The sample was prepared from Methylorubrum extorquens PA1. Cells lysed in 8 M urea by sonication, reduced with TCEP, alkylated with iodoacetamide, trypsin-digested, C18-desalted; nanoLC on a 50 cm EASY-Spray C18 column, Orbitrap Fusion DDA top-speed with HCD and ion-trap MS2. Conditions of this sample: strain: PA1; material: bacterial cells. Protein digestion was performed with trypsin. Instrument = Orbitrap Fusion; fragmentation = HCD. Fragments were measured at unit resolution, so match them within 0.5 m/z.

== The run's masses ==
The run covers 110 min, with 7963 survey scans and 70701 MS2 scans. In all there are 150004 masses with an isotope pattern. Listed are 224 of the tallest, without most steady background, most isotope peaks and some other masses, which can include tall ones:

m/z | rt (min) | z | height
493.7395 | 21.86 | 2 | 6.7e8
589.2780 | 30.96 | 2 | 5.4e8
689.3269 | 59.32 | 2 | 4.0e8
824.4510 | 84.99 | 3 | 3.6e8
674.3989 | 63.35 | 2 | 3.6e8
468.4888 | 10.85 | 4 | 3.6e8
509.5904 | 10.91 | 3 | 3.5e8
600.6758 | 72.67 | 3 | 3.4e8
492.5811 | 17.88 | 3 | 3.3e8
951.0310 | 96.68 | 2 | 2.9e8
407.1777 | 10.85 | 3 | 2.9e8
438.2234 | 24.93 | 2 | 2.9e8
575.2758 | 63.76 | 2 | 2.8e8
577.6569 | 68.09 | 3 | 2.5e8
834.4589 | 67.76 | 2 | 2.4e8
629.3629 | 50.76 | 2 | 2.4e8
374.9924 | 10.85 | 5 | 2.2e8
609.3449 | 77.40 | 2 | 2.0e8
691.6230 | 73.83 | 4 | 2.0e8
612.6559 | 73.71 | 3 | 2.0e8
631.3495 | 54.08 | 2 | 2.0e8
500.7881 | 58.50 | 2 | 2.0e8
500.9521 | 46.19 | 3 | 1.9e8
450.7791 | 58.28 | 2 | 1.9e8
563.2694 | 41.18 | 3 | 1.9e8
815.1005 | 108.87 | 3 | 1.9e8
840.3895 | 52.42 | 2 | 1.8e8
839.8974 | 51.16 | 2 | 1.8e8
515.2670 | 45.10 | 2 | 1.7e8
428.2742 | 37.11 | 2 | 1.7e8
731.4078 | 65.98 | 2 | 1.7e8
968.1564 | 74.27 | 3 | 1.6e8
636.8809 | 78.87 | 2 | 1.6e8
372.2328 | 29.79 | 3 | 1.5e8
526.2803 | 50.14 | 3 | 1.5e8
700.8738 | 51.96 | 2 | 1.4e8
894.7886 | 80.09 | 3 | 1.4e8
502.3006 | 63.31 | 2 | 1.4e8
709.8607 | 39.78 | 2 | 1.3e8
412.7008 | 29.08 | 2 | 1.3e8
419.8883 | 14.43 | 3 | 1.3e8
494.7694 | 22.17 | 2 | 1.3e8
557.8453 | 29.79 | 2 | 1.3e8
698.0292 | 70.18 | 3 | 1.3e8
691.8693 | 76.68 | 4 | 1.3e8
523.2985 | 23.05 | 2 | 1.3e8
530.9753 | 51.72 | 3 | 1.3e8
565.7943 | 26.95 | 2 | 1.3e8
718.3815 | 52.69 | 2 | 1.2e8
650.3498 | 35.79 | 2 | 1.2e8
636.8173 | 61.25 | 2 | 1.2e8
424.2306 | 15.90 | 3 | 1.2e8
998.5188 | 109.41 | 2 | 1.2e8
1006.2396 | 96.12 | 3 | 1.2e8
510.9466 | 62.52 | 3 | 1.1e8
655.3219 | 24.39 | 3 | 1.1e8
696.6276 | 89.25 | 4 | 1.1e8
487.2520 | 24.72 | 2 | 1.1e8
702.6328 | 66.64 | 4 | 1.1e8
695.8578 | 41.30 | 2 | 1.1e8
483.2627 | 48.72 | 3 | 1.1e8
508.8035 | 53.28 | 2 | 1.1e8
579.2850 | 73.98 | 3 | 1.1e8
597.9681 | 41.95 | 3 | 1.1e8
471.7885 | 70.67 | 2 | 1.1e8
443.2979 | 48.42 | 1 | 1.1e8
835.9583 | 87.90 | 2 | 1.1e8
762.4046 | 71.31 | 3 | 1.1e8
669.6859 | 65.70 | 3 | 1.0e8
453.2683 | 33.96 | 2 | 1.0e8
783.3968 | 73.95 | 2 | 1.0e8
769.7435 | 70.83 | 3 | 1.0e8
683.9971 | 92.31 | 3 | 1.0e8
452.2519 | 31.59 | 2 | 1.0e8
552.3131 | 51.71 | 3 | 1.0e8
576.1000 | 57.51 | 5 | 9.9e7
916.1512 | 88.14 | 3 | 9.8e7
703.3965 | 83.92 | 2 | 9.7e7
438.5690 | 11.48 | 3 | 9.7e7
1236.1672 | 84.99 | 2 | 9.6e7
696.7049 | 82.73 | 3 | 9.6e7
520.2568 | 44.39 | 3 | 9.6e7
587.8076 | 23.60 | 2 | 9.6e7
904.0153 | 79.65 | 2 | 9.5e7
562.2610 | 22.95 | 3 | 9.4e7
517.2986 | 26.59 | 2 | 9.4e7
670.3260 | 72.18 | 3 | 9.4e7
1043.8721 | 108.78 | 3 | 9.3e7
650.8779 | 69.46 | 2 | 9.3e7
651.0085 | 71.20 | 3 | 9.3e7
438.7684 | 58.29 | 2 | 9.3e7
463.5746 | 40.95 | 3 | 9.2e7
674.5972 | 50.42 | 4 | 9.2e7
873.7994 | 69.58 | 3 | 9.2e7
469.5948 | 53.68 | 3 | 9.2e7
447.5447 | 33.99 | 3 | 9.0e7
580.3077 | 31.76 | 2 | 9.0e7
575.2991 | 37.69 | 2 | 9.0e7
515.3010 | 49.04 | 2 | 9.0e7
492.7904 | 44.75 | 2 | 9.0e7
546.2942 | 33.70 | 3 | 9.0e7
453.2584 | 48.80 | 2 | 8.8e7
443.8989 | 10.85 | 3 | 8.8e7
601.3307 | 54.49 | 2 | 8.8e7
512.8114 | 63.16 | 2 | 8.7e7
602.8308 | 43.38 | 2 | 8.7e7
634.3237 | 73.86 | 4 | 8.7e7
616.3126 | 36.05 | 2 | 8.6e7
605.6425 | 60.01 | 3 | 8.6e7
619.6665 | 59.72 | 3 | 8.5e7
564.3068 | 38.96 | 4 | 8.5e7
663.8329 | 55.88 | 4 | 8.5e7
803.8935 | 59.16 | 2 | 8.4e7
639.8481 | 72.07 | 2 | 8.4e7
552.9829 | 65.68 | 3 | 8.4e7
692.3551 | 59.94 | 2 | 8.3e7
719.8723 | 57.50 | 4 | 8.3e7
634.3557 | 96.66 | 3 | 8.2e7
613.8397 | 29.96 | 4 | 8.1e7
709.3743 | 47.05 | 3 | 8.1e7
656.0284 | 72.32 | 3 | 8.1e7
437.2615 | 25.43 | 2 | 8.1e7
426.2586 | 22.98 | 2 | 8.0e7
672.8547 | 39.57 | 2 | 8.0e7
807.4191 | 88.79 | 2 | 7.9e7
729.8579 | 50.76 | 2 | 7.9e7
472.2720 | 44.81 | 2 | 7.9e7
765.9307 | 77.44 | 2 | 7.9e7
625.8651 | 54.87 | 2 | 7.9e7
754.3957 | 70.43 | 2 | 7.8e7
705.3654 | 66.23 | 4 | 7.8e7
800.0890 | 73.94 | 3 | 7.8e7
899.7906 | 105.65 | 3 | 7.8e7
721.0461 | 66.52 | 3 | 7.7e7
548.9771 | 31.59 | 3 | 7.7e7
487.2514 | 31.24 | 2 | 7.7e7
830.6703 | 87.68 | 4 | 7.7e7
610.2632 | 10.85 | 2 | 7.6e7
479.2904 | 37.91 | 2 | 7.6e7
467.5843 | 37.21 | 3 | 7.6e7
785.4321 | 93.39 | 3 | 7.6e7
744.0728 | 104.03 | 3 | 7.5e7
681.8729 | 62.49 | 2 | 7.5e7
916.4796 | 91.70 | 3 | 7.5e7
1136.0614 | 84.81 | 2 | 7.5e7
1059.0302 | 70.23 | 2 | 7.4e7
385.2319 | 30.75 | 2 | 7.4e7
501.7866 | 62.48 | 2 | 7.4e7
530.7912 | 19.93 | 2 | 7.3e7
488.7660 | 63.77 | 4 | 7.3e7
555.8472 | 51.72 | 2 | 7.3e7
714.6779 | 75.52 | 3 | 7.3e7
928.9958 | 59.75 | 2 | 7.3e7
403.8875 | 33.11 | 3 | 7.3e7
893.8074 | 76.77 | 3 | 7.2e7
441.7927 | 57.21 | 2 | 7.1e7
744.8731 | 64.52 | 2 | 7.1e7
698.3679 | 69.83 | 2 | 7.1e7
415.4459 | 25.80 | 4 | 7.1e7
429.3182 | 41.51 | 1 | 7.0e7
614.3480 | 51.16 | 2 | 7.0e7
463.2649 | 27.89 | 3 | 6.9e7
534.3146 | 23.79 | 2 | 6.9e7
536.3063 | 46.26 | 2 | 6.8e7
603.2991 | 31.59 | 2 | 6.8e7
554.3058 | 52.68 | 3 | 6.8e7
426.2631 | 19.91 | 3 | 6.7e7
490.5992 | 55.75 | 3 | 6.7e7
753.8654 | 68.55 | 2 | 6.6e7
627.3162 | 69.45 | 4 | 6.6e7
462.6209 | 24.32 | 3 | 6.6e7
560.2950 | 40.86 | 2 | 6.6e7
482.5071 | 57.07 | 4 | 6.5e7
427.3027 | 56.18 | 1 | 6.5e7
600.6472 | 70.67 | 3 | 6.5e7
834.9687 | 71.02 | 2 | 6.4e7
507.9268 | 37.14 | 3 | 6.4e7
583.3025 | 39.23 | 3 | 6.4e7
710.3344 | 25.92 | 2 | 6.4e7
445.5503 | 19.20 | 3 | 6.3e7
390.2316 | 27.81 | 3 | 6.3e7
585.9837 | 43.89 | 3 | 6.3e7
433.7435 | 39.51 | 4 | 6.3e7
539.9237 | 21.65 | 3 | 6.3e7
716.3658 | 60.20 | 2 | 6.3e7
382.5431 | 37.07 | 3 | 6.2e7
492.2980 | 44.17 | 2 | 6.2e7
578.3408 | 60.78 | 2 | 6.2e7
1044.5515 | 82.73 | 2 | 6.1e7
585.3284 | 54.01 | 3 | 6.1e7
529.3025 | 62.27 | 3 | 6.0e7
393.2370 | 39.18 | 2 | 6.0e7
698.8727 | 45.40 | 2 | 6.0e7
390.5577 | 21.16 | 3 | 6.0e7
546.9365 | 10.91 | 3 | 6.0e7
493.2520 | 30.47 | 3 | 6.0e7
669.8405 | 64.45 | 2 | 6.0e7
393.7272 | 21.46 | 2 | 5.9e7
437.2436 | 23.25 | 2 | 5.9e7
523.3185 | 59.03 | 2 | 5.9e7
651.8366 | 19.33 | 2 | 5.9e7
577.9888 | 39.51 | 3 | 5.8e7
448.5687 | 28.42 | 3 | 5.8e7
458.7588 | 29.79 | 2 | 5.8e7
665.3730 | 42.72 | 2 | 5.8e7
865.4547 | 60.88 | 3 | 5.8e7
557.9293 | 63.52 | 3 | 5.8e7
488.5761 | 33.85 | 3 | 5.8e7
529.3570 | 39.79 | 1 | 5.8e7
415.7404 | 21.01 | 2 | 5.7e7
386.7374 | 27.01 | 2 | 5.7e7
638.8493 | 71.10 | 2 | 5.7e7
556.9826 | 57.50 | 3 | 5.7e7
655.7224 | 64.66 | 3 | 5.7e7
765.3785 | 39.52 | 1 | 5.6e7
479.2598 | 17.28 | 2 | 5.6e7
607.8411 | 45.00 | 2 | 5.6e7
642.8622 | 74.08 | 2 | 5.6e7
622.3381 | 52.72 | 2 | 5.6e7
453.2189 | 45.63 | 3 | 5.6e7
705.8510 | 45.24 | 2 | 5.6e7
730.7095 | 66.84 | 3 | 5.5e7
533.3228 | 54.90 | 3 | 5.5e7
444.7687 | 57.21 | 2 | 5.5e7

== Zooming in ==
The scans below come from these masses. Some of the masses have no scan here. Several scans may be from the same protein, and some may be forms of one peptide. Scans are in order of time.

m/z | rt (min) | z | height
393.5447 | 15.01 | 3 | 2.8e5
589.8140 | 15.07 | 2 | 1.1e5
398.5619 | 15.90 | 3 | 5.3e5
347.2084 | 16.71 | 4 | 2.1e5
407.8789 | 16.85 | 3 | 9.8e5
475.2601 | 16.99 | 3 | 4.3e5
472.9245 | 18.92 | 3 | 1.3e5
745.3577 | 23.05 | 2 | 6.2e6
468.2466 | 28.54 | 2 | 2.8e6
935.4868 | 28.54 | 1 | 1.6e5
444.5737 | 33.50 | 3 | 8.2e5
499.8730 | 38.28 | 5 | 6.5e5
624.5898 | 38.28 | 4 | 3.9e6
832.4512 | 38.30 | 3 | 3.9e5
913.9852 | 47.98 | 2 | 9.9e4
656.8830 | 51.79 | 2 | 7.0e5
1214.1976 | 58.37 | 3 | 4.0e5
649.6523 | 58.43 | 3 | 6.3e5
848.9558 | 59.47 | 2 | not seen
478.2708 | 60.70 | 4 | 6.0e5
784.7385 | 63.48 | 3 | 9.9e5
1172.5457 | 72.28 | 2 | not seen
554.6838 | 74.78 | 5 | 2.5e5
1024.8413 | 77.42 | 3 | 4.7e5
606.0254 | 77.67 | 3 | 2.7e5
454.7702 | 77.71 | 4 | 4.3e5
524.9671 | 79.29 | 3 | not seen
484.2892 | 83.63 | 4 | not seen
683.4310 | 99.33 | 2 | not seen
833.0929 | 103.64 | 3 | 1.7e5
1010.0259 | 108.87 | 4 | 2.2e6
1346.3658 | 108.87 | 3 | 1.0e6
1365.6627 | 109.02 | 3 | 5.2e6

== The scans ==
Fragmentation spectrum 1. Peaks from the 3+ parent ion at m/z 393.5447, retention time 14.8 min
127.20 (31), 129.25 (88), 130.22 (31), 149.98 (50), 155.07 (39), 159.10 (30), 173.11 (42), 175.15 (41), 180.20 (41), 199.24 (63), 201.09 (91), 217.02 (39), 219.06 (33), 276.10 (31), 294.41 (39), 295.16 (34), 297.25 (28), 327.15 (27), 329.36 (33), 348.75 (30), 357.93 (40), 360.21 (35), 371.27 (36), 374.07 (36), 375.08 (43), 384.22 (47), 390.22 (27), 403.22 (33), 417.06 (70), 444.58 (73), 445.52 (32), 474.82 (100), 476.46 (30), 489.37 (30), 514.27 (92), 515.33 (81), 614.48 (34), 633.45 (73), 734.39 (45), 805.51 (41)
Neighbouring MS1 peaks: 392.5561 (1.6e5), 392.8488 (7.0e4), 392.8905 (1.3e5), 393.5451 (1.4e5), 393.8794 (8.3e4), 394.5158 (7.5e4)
Interpreted peaks: 175.15 [y1] | 489.37 [y4] | 633.45 [y6] | 734.39 [y7] | 199.24 [a2] | 374.07 [y3 or b3] | 403.22 [y8 2+ or b8 2+] | 805.51 [y8 or b8]
Leading candidate: LLM(ox)ATGSDKAR
Confidence: 99%
From: RidA family protein (KEC54_22610, A0A2N9AL20, Methylorubrum extorquens)

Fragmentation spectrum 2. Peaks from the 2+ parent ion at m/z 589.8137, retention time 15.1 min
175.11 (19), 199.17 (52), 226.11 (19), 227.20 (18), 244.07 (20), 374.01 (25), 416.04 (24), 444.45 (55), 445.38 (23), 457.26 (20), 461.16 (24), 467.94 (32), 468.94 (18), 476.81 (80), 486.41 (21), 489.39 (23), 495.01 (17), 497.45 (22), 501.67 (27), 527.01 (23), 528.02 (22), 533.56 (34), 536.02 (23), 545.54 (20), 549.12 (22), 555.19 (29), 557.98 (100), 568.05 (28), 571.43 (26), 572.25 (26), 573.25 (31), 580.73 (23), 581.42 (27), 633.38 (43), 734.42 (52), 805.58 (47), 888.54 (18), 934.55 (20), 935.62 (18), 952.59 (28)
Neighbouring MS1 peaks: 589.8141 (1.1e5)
Same neutral mass as scan 1, at another charge and at about the same time. Shared peaks include that scan's y1, y4, y6 and y7.
Interpreted peaks: 175.11 [y1] | 489.39 [y4] | 633.38 [y6] | 734.42 [y7] | 805.58 [y8] | 952.59 [y9] | 476.81 [y9 2+] | 533.56 [y10 2+] | 934.55 [y9-H2O] | 199.17 [a2] | 580.73 [precursor-H2O 2+]
Leading candidate: LLM(ox)ATGSDKAR
Confidence: 99%
From: RidA family protein (KEC54_22610, A0A2N9AL20, Methylorubrum extorquens)

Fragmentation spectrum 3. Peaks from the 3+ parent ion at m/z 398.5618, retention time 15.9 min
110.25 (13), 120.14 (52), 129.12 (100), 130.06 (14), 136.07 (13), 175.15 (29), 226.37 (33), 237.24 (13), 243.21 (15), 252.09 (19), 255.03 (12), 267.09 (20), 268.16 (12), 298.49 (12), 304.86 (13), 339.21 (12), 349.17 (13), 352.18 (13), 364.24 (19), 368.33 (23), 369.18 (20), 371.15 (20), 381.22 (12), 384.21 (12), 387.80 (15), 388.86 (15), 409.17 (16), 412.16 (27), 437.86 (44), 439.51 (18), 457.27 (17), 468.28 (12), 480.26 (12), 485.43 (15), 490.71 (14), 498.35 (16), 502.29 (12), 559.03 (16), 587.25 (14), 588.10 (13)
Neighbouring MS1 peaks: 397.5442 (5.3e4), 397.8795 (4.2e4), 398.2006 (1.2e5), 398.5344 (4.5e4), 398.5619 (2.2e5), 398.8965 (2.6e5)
Interpreted peaks: nothing assigned
Leading candidate: not identified

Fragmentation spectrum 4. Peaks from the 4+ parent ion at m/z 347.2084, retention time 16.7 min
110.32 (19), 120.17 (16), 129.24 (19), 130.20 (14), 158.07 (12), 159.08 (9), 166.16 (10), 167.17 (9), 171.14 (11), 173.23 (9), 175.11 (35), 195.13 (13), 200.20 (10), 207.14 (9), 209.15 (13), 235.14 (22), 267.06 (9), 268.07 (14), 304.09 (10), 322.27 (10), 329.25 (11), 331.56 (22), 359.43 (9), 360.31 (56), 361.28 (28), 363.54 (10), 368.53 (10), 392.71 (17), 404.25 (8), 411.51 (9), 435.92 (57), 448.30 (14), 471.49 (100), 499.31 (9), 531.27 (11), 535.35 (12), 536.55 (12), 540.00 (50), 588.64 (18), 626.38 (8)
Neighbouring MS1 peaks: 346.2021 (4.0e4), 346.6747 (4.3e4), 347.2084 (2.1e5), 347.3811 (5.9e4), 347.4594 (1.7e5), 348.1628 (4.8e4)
Interpreted peaks: 175.11 [y1] | 435.92 [y8 2+] | 540.00 [y10 2+] | 360.31 [y10 3+] | 588.64 [y11 2+] | 158.07 [y1-NH3] | 471.49 [y9 2+ or b10 2+] | 626.38 [y5-NH3 or b7-H2O]
Leading candidate: IPPHAGAVVVNRR
Confidence: 99%
From: Glycosyl transferase family 2 (TK0001_4407, A0A2N9AUK9, Methylorubrum extorquens)

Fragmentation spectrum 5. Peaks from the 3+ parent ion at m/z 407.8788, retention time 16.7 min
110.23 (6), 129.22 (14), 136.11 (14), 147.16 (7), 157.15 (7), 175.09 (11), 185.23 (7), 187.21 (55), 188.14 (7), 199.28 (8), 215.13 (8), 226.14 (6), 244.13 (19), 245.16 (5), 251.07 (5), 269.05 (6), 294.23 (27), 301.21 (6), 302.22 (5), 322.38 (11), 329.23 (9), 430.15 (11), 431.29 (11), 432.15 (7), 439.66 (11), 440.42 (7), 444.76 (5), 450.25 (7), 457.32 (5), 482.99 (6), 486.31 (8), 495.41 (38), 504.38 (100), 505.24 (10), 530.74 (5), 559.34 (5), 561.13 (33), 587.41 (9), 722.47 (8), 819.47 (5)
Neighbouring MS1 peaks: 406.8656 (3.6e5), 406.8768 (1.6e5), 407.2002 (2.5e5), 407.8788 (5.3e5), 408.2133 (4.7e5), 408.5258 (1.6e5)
Interpreted peaks: 175.09 [y1] | 329.23 [y3] | 430.15 [y4] | 559.34 [y5] | 722.47 [y6] | 439.66 [y7 2+] | 504.38 [y8 2+] | 561.13 [y9 2+] | 215.13 [b2] | 157.15 [y1-H2O] | 495.41 [y8-H2O 2+] | 187.21 [a2] | 136.11 [imm(Y)]
Leading candidate: TIERYETGPR
Confidence: 99%
From: RidA family protein (KEC54_22610, A0A2N9AL20, Methylorubrum extorquens)

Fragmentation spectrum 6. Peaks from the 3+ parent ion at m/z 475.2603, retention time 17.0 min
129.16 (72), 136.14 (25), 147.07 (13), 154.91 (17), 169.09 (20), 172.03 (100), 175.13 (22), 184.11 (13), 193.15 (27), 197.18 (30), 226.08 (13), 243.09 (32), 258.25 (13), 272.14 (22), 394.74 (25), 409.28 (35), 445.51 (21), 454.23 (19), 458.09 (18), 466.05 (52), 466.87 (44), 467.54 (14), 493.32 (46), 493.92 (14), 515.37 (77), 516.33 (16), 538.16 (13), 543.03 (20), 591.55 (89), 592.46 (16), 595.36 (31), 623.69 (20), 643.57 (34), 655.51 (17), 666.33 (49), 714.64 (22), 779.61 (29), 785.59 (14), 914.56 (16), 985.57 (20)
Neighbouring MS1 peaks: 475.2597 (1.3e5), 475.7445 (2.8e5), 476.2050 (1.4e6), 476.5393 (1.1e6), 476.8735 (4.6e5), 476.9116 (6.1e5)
Interpreted peaks: 175.13 [y1] | 515.37 [y5] | 643.57 [y6] | 714.64 [y7] | 785.59 [y8] | 914.56 [y9] | 458.09 [y9 2+] | 985.57 [y10] | 493.32 [y10 2+] | 543.03 [y11 2+] | 591.55 [y12 2+] | 394.74 [y12 3+] | 655.51 [y14 2+] | 172.03 [b2] | 243.09 [b3] | 226.08 [b3-NH3] | 258.25 [y5 2+ or y2-H2O] | 516.33 [y5 isotope]
Leading candidate: NGAPVAEAAKPAATR
Confidence: 99%
From: Cytochrome c oxidase assembly protein CtaG (ctaG, A0AAX3WCN7, Methylorubrum extorquens)

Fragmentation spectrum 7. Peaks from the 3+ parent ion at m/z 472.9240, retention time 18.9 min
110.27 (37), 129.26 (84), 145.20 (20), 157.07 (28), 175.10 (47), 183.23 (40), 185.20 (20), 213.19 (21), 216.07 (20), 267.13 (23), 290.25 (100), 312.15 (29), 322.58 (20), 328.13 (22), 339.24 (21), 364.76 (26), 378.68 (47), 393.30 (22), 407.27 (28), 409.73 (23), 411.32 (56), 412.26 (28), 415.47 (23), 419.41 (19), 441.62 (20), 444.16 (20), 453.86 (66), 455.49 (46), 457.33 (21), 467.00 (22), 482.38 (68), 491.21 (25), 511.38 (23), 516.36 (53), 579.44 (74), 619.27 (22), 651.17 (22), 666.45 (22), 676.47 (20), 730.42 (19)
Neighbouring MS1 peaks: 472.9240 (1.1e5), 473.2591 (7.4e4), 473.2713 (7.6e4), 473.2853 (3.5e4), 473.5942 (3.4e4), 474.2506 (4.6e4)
Interpreted peaks: 175.10 [y1] | 312.15 [y2] | 411.32 [y3] | 482.38 [y4] | 579.44 [y5] | 290.25 [y5 2+] | 453.86 [y8 2+] | 511.38 [b5] | 393.30 [y3-H2O] | 145.20 [a2] | 467.00 [precursor-H2O 3+] | 110.27 [imm(H)]
Leading candidate: ATKPLPDDPAVHR
Confidence: 99%
From: Acyl-CoA thioesterase 2 (KEC54_11950, A0AAX3WNC6, Methylorubrum extorquens)

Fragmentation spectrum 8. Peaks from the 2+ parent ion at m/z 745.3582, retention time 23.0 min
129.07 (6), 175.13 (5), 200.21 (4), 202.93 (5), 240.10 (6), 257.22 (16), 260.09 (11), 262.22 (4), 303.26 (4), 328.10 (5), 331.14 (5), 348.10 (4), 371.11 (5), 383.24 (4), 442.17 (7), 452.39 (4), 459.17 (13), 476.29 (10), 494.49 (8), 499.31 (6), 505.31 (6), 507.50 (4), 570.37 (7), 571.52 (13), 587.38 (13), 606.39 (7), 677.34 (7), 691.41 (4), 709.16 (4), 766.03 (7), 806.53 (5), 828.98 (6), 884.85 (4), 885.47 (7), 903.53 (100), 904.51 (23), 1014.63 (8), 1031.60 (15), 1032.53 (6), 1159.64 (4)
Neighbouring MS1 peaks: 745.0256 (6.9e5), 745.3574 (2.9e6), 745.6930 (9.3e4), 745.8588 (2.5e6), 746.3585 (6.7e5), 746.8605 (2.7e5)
Interpreted peaks: nothing assigned
Leading candidate: no confident match

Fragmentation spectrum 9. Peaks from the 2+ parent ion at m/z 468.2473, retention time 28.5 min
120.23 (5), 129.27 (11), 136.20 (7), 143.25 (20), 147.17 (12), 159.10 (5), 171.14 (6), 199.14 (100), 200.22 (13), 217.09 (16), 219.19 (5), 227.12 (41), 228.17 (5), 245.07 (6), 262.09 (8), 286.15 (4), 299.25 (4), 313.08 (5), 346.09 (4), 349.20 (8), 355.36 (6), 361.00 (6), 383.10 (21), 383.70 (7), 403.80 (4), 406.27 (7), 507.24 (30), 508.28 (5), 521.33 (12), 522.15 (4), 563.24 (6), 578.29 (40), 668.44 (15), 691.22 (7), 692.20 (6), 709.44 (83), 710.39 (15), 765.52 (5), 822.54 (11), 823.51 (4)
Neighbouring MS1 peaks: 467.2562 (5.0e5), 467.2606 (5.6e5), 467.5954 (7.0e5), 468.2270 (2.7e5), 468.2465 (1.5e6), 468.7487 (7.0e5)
Interpreted peaks: 147.17 [y1] | 262.09 [y2] | 349.20 [y3] | 406.27 [y4] | 507.24 [y5] | 578.29 [y6] | 709.44 [y7] | 355.36 [y7 2+] | 822.54 [y8] | 227.12 [b2] | 129.27 [y1-H2O] | 691.22 [y7-H2O] | 199.14 [a2] | 508.28 [y5 isotope] | 710.39 [y7 isotope] | 823.51 [y8 isotope]
Leading candidate: LLMATGSDK
Confidence: 99%
From: RidA family protein (KEC54_22610, A0A2N9AL20, Methylorubrum extorquens)

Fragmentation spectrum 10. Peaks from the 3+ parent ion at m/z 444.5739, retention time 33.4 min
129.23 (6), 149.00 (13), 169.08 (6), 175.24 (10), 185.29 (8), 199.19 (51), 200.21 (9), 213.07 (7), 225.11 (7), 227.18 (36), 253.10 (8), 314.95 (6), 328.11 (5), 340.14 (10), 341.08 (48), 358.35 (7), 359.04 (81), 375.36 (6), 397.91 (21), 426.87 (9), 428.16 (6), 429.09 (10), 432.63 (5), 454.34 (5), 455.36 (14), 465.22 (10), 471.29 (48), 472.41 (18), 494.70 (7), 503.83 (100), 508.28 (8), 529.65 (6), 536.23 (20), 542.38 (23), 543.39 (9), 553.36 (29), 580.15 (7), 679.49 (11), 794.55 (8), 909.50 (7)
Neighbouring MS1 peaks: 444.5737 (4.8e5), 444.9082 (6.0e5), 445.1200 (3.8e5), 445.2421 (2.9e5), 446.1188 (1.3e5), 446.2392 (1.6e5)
Interpreted peaks: 175.24 [y1] | 471.29 [y4] | 542.38 [y5] | 679.49 [y6] | 340.14 [y6 2+] | 794.55 [y7] | 397.91 [y7 2+] | 909.50 [y8] | 455.36 [y8 2+] | 503.83 [y9 2+] | 553.36 [y10 2+] | 227.18 [b2] | 454.34 [y4-NH3] | 199.19 [a2] | 472.41 [y4 isotope] | 543.39 [y5 isotope]
Leading candidate: LLVPDDHAPQAR
Confidence: 99%
From: DUF2007 domain-containing protein (BK022_16490, A0A1S1P5D1, Methylorubrum extorquens)

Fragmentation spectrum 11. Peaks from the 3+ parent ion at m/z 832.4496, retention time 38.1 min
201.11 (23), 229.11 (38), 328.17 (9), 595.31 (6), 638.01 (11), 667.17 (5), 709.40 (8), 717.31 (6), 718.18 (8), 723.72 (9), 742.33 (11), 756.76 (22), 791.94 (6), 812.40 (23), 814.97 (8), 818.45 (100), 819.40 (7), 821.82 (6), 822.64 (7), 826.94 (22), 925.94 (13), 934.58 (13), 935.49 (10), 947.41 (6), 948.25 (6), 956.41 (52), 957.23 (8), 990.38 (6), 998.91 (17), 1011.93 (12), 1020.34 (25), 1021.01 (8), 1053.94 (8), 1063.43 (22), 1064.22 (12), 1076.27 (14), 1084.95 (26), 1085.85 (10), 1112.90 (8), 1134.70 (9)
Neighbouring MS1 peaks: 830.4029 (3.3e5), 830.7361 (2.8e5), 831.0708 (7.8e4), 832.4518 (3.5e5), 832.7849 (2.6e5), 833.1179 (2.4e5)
Interpreted peaks: 229.11 [y5 2+] | 821.82 [y16 2+] | 956.41 [y19 2+] | 638.01 [y19 3+] | 201.11 [b2] | 818.45 [b16 2+] | 1020.34 [b21 2+] | 1112.90 [b24 2+] | 742.33 [b24 3+] | 947.41 [y19-H2O 2+]
Leading candidate: LSGVAGVTAPRLDLERSATGSGGAPR
Confidence: 90%
From: Diguanylate phosphodiesterase (BK022_16825, A0A1S1P3I5, Methylorubrum extorquens)

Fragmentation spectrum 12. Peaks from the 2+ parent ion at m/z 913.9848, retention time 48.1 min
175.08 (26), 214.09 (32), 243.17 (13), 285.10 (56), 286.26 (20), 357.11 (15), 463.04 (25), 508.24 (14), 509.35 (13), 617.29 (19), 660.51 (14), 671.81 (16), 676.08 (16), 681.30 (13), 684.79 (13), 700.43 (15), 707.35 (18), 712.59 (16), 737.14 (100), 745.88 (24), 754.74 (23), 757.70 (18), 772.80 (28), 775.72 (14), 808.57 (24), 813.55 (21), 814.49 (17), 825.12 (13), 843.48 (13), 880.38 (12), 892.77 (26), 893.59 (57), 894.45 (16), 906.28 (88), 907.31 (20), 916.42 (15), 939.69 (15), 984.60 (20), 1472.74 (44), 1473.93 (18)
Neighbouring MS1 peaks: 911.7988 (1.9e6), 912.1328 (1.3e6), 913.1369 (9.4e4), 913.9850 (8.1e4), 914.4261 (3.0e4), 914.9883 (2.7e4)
Interpreted peaks: nothing assigned
Leading candidate: unidentified

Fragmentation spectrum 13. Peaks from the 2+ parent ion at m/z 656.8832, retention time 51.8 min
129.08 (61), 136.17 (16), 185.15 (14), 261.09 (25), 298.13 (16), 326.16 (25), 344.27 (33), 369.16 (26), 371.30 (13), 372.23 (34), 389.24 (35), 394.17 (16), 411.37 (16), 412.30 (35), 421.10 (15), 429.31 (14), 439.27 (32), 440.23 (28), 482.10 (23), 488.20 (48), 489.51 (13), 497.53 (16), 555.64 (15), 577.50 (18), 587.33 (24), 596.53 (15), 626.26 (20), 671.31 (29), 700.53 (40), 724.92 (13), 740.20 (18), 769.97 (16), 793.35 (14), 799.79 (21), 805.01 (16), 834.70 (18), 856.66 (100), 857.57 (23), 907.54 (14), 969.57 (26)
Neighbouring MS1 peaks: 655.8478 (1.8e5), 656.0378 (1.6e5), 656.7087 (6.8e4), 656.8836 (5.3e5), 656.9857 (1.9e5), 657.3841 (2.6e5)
Interpreted peaks: 261.09 [y2] | 389.24 [y3] | 488.20 [y4] | 587.33 [y5] | 700.53 [y6] | 856.66 [y8] | 969.57 [y9] | 129.08 [b2] | 344.27 [b4] | 371.30 [y3-H2O] | 372.23 [y3-NH3] | 326.16 [b4-H2O] | 439.27 [b5-H2O] | 907.54 [b10-NH3] | 857.57 [y8 isotope]
Leading candidate: AGNTLGVLVVQNK
Confidence: 99%
From: phosphoenolpyruvate--protein phosphotransferase (Mchl_0920, B7L248, Methylorubrum extorquens)

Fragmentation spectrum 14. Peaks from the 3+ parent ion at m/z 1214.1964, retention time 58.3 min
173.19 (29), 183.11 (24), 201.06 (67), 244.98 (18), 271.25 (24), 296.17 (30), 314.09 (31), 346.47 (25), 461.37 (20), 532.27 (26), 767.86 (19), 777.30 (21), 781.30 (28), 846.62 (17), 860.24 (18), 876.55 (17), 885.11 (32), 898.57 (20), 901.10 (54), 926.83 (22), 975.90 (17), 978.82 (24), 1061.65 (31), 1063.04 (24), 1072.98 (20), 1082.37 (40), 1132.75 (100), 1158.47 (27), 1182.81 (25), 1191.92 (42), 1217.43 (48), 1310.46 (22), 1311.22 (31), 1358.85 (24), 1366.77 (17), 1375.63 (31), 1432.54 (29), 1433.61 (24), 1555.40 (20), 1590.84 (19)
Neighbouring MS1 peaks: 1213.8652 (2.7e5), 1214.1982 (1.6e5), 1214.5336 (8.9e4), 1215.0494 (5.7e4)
Interpreted peaks: nothing assigned
Leading candidate: no confident match

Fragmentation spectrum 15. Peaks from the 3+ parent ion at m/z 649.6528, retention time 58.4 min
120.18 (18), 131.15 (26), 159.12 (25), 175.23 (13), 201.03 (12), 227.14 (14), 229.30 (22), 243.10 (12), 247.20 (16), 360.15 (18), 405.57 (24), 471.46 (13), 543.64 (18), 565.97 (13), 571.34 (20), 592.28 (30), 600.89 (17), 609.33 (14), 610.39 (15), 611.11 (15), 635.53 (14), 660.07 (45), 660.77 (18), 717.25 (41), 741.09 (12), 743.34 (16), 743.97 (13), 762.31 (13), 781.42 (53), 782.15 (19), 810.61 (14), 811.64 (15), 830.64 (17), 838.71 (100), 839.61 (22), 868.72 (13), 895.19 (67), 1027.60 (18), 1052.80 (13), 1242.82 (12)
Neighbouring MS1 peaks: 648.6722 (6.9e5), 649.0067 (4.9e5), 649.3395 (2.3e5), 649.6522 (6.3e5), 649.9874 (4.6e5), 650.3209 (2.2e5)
Interpreted peaks: 175.23 [y1] | 592.28 [y6] | 762.31 [y8] | 610.39 [y12 2+] | 660.07 [y13 2+] | 838.71 [y16 2+] | 895.19 [y17 2+] | 159.12 [b2] | 1242.82 [b12] | 131.15 [a2]
Leading candidate: SAIDELVERGDGIGSGESR
Confidence: 98%
From: phosphoenolpyruvate--protein phosphotransferase (Mchl_0920, B7L248, Methylorubrum extorquens)

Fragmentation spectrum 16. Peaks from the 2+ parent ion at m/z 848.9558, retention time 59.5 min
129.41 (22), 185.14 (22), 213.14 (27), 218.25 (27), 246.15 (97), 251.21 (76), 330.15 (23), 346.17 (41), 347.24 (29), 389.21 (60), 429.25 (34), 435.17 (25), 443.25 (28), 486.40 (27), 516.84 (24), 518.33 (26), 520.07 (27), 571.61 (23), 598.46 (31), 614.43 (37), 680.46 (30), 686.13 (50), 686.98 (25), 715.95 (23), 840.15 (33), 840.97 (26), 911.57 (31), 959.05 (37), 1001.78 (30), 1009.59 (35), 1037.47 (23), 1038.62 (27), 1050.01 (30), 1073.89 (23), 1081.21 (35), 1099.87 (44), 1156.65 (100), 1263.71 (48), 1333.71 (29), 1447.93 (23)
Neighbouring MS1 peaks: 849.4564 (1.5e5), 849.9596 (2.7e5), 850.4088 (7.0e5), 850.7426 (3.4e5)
Interpreted peaks: 246.15 [y2] | 614.43 [y6] | 1099.87 [y11] | 1333.71 [y13] | 251.21 [b2] | 435.17 [b4] | 598.46 [b5] | 429.25 [y4-NH3] | 840.15 [precursor-H2O 2+]
Leading candidate: HLLAYVESVAPAEAAR
Confidence: 90%
From: a variant or close relative of Glycosyl transferase family 2 (TK0001_4407, A0A2N9AUK9, Methylorubrum extorquens)

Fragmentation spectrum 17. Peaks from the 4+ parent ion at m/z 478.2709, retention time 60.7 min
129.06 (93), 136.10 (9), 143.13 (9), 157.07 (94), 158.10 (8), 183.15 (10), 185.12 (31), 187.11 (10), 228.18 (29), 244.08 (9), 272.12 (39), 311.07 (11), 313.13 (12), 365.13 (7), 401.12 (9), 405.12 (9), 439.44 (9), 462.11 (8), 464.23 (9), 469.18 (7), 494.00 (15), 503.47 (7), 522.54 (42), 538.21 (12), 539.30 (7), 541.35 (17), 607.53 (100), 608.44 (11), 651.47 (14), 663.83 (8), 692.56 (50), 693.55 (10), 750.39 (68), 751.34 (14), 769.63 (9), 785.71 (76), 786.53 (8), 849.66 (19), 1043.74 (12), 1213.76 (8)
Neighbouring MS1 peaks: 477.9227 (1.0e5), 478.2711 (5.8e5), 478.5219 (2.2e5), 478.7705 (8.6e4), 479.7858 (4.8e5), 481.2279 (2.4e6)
Interpreted peaks: 272.12 [y2] | 401.12 [y3] | 538.21 [y4] | 651.47 [y5] | 750.39 [y6] | 849.66 [y7] | 494.00 [y8 2+] | 1043.74 [y9] | 522.54 [y9 2+] | 1213.76 [y11] | 607.53 [y11 2+] | 663.83 [y12 2+] | 692.56 [y13 2+] | 462.11 [y13 3+] | 785.71 [y15 2+] | 157.07 [b2] | 228.18 [b3] | 129.06 [a2] | 751.34 [y6 isotope]
Leading candidate: GVALADGIGLGHVVLHEPR
Confidence: 99%
From: phosphoenolpyruvate--protein phosphotransferase (Mchl_0920, B7L248, Methylorubrum extorquens)

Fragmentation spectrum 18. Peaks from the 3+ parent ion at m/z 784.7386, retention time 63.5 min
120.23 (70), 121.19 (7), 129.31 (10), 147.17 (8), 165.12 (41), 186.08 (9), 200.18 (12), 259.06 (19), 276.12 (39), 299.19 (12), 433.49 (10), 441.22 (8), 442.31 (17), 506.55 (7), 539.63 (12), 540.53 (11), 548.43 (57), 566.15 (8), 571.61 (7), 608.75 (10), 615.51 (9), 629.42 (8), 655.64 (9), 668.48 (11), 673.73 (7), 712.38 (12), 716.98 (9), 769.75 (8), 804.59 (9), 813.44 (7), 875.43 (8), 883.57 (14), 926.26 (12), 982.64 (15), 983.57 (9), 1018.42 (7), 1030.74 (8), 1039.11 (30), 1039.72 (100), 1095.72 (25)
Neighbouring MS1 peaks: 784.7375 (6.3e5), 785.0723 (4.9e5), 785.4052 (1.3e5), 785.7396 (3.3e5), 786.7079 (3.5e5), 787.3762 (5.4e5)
Interpreted peaks: 147.17 [y1] | 441.22 [y3] | 712.38 [y6] | 813.44 [y7] | 1095.72 [y10] | 548.43 [y10 2+] | 926.26 [y17 2+] | 1039.11 [y19 2+] | 276.12 [b2] | 629.42 [b11 2+] | 259.06 [b2-NH3] | 120.23 [imm(F)]
Leading candidate: FQPEQSRVDAVPGQTATVFFK
Confidence: 90%
From: Cytochrome c oxidase assembly protein CtaG (ctaG, A0AAX3WCN7, Methylorubrum extorquens)

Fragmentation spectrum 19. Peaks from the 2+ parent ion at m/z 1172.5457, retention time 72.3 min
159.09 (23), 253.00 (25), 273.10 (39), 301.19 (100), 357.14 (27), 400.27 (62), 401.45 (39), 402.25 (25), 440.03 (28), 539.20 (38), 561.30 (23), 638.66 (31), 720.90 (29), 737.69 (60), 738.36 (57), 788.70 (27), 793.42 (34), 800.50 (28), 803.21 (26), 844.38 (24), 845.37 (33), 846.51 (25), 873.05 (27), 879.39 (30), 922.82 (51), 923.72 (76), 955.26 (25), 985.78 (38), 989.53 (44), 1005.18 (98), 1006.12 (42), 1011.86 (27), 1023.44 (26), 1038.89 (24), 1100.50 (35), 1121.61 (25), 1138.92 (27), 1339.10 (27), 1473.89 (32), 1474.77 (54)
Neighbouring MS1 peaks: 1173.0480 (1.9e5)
Interpreted peaks: 561.30 [y5] | 1121.61 [y11] | 1473.89 [y15] | 737.69 [y15 2+] | 922.82 [y19 2+] | 301.19 [b2] | 400.27 [b3] | 357.14 [y3-H2O] | 273.10 [a2] | 159.09 [imm(W)]
Leading candidate: NWVTPDGTPGPTGEGGFIGEAER
Confidence: 80%
From: Glutathione S-transferase family protein (KEC54_12705, A0AAX3WPB7, Methylorubrum extorquens), if the peptide is right

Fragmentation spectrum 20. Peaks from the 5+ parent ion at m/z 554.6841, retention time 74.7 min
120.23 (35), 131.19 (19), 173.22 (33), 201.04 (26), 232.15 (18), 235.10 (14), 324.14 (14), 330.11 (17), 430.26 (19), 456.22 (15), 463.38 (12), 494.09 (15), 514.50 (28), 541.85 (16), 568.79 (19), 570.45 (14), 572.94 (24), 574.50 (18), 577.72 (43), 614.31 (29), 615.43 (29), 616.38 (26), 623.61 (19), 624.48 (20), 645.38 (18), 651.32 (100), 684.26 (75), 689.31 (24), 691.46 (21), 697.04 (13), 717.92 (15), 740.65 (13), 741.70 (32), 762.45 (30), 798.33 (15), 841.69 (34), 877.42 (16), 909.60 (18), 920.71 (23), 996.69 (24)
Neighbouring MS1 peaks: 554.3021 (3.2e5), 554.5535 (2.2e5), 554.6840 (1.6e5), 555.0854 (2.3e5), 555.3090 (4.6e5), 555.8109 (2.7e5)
Interpreted peaks: 430.26 [y6 2+] | 615.43 [y9 2+] | 684.26 [y10 2+] | 741.70 [y11 2+] | 841.69 [y13 2+] | 877.42 [y14 2+] | 920.71 [y15 2+] | 614.31 [y15 3+] | 201.04 [b2] | 463.38 [b4] | 689.31 [b6] | 330.11 [b3-H2O] | 173.22 [a2] | 120.23 [imm(F)]
Leading candidate: TVFDPEIQSASLDHALWFHRPFR
Confidence: 99%
From: Acyl-CoA thioesterase 2 (KEC54_11950, A0AAX3WNC6, Methylorubrum extorquens)

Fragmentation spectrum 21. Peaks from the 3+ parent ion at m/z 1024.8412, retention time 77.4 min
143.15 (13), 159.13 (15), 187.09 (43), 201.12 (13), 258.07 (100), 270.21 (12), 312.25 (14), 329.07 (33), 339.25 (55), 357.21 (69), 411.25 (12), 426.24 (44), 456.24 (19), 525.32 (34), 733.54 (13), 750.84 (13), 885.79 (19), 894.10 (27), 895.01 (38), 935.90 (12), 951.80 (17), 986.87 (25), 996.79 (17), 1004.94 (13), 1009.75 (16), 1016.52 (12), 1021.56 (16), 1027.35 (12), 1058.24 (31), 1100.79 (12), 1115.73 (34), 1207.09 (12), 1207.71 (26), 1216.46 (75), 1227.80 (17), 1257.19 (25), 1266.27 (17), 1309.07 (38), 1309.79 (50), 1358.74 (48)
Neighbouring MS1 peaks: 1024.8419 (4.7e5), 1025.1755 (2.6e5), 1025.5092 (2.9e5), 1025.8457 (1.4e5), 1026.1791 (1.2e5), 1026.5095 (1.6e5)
Interpreted peaks: 1227.80 [y12] | 750.84 [y14 2+] | 894.10 [y17 2+] | 1058.24 [y21 2+] | 1115.73 [y22 2+] | 1216.46 [y24 2+] | 1309.07 [y26 2+] | 1358.74 [y27 2+] | 187.09 [b2] | 258.07 [b3] | 357.21 [b4] | 456.24 [b5] | 1207.09 [y24-H2O 2+] | 339.25 [b4-H2O] | 525.32 [b6-H2O]
Leading candidate: SVAVVSVSNDGSAIGTQWSC(cam)AHGDVASLIGK
Confidence: 90%
From: Uncharacterized protein (BK022_12090, A0A1S1P486, Methylorubrum extorquens)

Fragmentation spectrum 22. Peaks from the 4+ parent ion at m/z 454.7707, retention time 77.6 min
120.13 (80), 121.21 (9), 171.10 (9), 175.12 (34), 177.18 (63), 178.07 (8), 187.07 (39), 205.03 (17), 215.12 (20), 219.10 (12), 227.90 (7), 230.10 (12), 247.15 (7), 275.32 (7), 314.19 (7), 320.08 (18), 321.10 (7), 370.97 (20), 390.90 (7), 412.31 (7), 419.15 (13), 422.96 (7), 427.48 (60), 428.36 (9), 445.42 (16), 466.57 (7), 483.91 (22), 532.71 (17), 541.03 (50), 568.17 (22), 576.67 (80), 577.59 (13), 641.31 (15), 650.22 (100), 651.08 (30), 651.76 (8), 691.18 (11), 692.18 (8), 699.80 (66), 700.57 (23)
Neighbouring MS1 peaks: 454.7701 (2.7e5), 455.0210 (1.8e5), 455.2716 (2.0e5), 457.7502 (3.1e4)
Interpreted peaks: 175.12 [y1] | 370.97 [y6 2+] | 427.48 [y7 2+] | 483.91 [y8 2+] | 541.03 [y9 2+] | 576.67 [y10 2+] | 650.22 [y11 2+] | 699.80 [y12 2+] | 205.03 [b2] | 320.08 [b3] | 419.15 [b4] | 187.07 [b2-H2O] | 177.18 [a2] | 120.13 [imm(F)]
Leading candidate: GFDVVFANILARPLKR
Confidence: 99%
From: Ribosomal protein L11 methyltransferase (prmA, A0AAX3WGF6, Methylorubrum extorquens)

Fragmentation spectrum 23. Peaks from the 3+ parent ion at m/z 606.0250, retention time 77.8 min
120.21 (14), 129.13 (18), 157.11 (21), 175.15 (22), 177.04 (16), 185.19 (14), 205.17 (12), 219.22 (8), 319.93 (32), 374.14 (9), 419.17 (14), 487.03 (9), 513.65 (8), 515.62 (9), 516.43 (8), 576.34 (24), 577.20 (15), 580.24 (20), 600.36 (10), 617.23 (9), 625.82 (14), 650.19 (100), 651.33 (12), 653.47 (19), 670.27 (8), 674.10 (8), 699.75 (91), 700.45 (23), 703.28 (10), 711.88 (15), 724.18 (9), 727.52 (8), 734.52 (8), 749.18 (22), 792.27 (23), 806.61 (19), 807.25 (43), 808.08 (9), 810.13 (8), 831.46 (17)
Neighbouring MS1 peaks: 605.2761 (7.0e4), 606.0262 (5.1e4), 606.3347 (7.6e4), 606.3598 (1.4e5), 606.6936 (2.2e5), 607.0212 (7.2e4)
The same neutral mass as scan 22, at another charge and at about the same time. Recurring here: scan 22's b2, b3, b4, y1, y10 2+, y11 2+ and y12 2+.
Interpreted peaks: 175.15 [y1] | 513.65 [y4] | 576.34 [y10 2+] | 650.19 [y11 2+] | 699.75 [y12 2+] | 749.18 [y13 2+] | 806.61 [y14 2+] | 205.17 [b2] | 319.93 [b3] | 419.17 [b4] | 157.11 [y1-H2O] | 177.04 [a2] | 600.36 [precursor-H2O 3+] | 120.21 [imm(F)]
Leading candidate: GFDVVFANILARPLKR
Confidence: 99%
From: Ribosomal protein L11 methyltransferase (prmA, A0AAX3WGF6, Methylorubrum extorquens)

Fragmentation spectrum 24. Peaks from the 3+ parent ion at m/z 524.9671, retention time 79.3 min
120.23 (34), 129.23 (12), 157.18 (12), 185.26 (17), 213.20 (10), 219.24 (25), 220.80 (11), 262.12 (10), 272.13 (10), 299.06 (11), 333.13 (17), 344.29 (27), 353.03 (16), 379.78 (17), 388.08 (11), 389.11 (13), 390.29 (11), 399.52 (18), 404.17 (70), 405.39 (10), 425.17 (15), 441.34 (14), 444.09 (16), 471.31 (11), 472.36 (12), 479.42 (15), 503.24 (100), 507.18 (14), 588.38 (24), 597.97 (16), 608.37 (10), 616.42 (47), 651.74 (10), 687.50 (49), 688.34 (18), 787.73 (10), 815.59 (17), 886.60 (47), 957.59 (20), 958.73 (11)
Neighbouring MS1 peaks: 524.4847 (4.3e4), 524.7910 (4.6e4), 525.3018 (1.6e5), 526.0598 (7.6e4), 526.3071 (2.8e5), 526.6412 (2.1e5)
Interpreted peaks: 262.12 [y2] | 333.13 [y3] | 404.17 [y4] | 503.24 [y5] | 616.42 [y6] | 687.50 [y7] | 815.59 [y8] | 588.38 [b6] | 379.78 [b8 2+] | 957.59 [b10] | 479.42 [b10 2+] | 157.18 [y1-H2O] | 471.31 [b5-H2O] | 472.36 [b5-NH3] | 219.24 [a2] | 444.09 [y9 2+ or b9 2+] | 886.60 [y9 or b9] | 120.23 [imm(F)] | 688.34 [y7 isotope] | 958.73 [b10 isotope]
Leading candidate: VFGGQVVAQALVAASR
Confidence: 99%
From: Acyl-CoA thioesterase 2 (KEC54_11950, A0AAX3WNC6, Methylorubrum extorquens)

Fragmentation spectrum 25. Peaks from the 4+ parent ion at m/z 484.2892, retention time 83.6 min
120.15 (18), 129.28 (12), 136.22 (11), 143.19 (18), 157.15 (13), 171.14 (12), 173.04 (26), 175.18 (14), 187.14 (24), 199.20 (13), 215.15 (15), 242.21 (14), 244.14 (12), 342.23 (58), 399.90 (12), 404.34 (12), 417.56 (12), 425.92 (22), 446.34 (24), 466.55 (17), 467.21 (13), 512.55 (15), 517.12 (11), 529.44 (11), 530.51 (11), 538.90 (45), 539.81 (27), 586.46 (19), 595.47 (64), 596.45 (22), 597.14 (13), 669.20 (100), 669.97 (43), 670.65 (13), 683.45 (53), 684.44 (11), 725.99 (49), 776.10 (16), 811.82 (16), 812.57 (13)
Interpreted peaks: 175.18 [y1] | 425.92 [y7 2+] | 538.90 [y9 2+] | 595.47 [y10 2+] | 669.20 [y11 2+] | 776.10 [y13 2+] | 811.82 [y14 2+] | 242.21 [b3] | 467.21 [b6-H2O] | 157.15 [y1-H2O or b4 2+] | 120.15 [imm(F)]
Leading candidate: AGLAATLFLILHEGRPVR
Confidence: 99%
From: Protein tyrosine phosphatase (BK022_13965, A0A1S1P6E7, Methylorubrum extorquens)

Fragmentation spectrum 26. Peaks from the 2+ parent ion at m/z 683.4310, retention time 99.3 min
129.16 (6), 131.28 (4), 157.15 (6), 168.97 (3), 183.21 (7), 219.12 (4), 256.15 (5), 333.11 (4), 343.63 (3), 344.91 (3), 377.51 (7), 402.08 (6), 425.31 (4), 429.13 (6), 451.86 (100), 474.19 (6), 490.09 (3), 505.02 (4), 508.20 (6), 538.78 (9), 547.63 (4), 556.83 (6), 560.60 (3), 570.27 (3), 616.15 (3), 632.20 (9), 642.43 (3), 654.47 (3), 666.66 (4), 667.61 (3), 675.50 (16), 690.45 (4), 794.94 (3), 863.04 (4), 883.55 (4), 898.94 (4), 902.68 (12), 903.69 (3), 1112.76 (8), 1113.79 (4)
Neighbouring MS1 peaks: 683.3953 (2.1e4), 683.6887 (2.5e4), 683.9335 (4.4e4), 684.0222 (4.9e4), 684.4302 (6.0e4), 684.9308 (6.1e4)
Interpreted peaks: nothing assigned
Leading candidate: unknown

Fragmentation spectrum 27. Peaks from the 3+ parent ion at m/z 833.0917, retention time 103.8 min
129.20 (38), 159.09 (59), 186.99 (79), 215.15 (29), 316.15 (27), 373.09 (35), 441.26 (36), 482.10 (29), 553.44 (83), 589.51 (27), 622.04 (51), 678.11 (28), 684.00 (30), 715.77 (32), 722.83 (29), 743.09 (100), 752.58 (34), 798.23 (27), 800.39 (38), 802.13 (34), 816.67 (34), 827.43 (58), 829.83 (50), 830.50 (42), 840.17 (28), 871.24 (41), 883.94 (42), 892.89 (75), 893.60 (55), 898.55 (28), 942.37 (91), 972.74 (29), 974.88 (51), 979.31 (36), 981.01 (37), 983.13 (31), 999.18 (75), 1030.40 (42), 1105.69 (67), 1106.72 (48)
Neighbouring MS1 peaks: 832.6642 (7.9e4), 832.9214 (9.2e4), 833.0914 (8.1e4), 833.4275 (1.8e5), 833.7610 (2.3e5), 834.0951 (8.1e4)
Interpreted peaks: 798.23 [y8] | 1105.69 [y11] | 553.44 [y11 2+] | 622.04 [y12 2+] | 743.09 [y14 2+] | 892.89 [y16 2+] | 942.37 [y17 2+] | 186.99 [b2] | 373.09 [b4] | 678.11 [y13-NH3 2+] | 589.51 [y16-H2O 3+] | 827.43 [precursor-H2O 3+] | 159.09 [imm(W)] | 1106.72 [y11 isotope]
Leading candidate: GEADELVWLLEHPPLYTAGTSAK
Confidence: 90%
From: Octanoyltransferase (lipB, A0AAX3WQJ5, Methylorubrum extorquens)

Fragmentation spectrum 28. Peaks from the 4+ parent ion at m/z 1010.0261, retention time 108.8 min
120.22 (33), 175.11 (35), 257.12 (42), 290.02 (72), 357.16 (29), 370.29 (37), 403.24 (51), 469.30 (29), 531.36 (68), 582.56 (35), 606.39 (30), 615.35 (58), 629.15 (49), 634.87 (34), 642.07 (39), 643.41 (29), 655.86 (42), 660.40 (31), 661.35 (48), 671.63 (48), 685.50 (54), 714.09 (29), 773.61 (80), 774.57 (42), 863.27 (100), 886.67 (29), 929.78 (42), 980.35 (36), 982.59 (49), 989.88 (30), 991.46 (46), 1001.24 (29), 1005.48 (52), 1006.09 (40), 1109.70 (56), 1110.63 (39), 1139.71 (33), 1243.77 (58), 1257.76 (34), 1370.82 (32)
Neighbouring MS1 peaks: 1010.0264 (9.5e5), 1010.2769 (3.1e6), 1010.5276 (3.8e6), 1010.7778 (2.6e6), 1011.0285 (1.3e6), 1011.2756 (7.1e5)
Interpreted peaks: 175.11 [y1] | 290.02 [y2] | 403.24 [y3] | 531.36 [y4] | 660.40 [y5] | 773.61 [y6] | 886.67 [y7] | 1243.77 [y10] | 929.78 [y17 2+] | 1109.70 [b11] | 629.15 [b12 2+] | 685.50 [b13 2+] | 863.27 [b17 2+] | 991.46 [b20 2+] | 643.41 [y5-NH3] | 120.22 [imm(F)] | 774.57 [y6 isotope] | 1110.63 [b11 isotope]
Leading candidate: MSQAVAHGDLVFLAGQVAADVVGTGVTAQTQQILEQIDR
Confidence: 90%
From: RidA family protein (KEC54_22610, A0A2N9AL20, Methylorubrum extorquens)

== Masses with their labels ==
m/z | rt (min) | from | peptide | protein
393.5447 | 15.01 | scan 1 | LLM(ox)ATGSDKAR | RidA family protein (A0A2N9AL20)
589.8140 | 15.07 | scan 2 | LLM(ox)ATGSDKAR | RidA family protein (A0A2N9AL20)
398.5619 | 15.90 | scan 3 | unknown | -
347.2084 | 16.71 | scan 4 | IPPHAGAVVVNRR | Glycosyl transferase family 2 (A0A2N9AUK9)
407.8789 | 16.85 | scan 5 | TIERYETGPR | RidA family protein (A0A2N9AL20)
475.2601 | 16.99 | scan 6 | NGAPVAEAAKPAATR | ctaG
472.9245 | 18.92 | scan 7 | ATKPLPDDPAVHR | Acyl-CoA thioesterase 2 (A0AAX3WNC6)
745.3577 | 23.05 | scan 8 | unknown | -
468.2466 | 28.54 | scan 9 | LLMATGSDK | RidA family protein (A0A2N9AL20)
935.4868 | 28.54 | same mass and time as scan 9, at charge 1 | LLMATGSDK | RidA family protein (A0A2N9AL20)
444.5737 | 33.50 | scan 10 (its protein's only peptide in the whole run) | LLVPDDHAPQAR | DUF2007 domain-containing protein (A0A1S1P5D1) (rests on one peptide)
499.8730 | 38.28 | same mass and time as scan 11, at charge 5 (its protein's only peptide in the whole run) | LSGVAGVTAPRLDLERSATGSGGAPR | Diguanylate phosphodiesterase (A0A1S1P3I5) (rests on one peptide)
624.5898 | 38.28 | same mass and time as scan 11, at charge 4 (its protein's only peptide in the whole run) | LSGVAGVTAPRLDLERSATGSGGAPR | Diguanylate phosphodiesterase (A0A1S1P3I5) (rests on one peptide)
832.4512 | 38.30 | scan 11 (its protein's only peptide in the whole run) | LSGVAGVTAPRLDLERSATGSGGAPR | Diguanylate phosphodiesterase (A0A1S1P3I5) (rests on one peptide)
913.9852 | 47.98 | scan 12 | unknown | -
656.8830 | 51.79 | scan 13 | AGNTLGVLVVQNK | phosphoenolpyruvate--protein phosphotransferase (B7L248)
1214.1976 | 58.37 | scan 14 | unknown | -
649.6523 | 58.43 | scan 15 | SAIDELVERGDGIGSGESR | phosphoenolpyruvate--protein phosphotransferase (B7L248)
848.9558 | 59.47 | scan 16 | HLLAYVESVAPAEAAR | a variant or close relative of Glycosyl transferase family 2 (A0A2N9AUK9)
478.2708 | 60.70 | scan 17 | GVALADGIGLGHVVLHEPR | phosphoenolpyruvate--protein phosphotransferase (B7L248)
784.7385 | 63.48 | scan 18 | FQPEQSRVDAVPGQTATVFFK | ctaG
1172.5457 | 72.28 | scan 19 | NWVTPDGTPGPTGEGGFIGEAER (uncertain) | Glutathione S-transferase family protein (A0AAX3WPB7), if the peptide is right
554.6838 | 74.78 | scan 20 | TVFDPEIQSASLDHALWFHRPFR | Acyl-CoA thioesterase 2 (A0AAX3WNC6)
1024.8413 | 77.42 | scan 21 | SVAVVSVSNDGSAIGTQWSC(cam)AHGDVASLIGK | Uncharacterized protein (A0A1S1P486)
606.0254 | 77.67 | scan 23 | GFDVVFANILARPLKR | prmA
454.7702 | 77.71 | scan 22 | GFDVVFANILARPLKR | prmA
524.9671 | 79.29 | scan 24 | VFGGQVVAQALVAASR | Acyl-CoA thioesterase 2 (A0AAX3WNC6)
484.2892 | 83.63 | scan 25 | AGLAATLFLILHEGRPVR | Protein tyrosine phosphatase (A0A1S1P6E7)
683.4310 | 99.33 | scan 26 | unknown | -
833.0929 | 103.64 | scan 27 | GEADELVWLLEHPPLYTAGTSAK | lipB
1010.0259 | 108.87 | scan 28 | MSQAVAHGDLVFLAGQVAADVVGTGVTAQTQQILEQIDR | RidA family protein (A0A2N9AL20)
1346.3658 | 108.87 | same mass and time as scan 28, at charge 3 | MSQAVAHGDLVFLAGQVAADVVGTGVTAQTQQILEQIDR | RidA family protein (A0A2N9AL20)
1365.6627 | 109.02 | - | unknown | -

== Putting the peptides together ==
- Scans 1, 2, 5, 9 and 28: 4 peptides of RidA family protein (KEC54_22610, A0A2N9AL20, Methylorubrum extorquens). These scans cover residues 2-61 of its 119 residues.
- Scans 4 and 16: 2 peptides of Glycosyl transferase family 2 (TK0001_4407, A0A2N9AUK9, Methylorubrum extorquens) or of its close relatives.
- Scans 6 and 18: 2 peptides of Cytochrome c oxidase assembly protein CtaG (ctaG, A0AAX3WCN7, Methylorubrum extorquens). These scans cover residues 86-106 and 186-200 of its 202 residues.
- Scans 7, 20 and 24: 3 peptides of Acyl-CoA thioesterase 2 (KEC54_11950, A0AAX3WNC6, Methylorubrum extorquens). These scans cover residues 34-49, 184-196 and 218-240 of its 287 residues.
- Scans 13, 15 and 17: 3 peptides of phosphoenolpyruvate--protein phosphotransferase (Mchl_0920, B7L248, Methylorubrum extorquens). These scans cover residues 124-136, 184-202 and 229-247 of its 753 residues.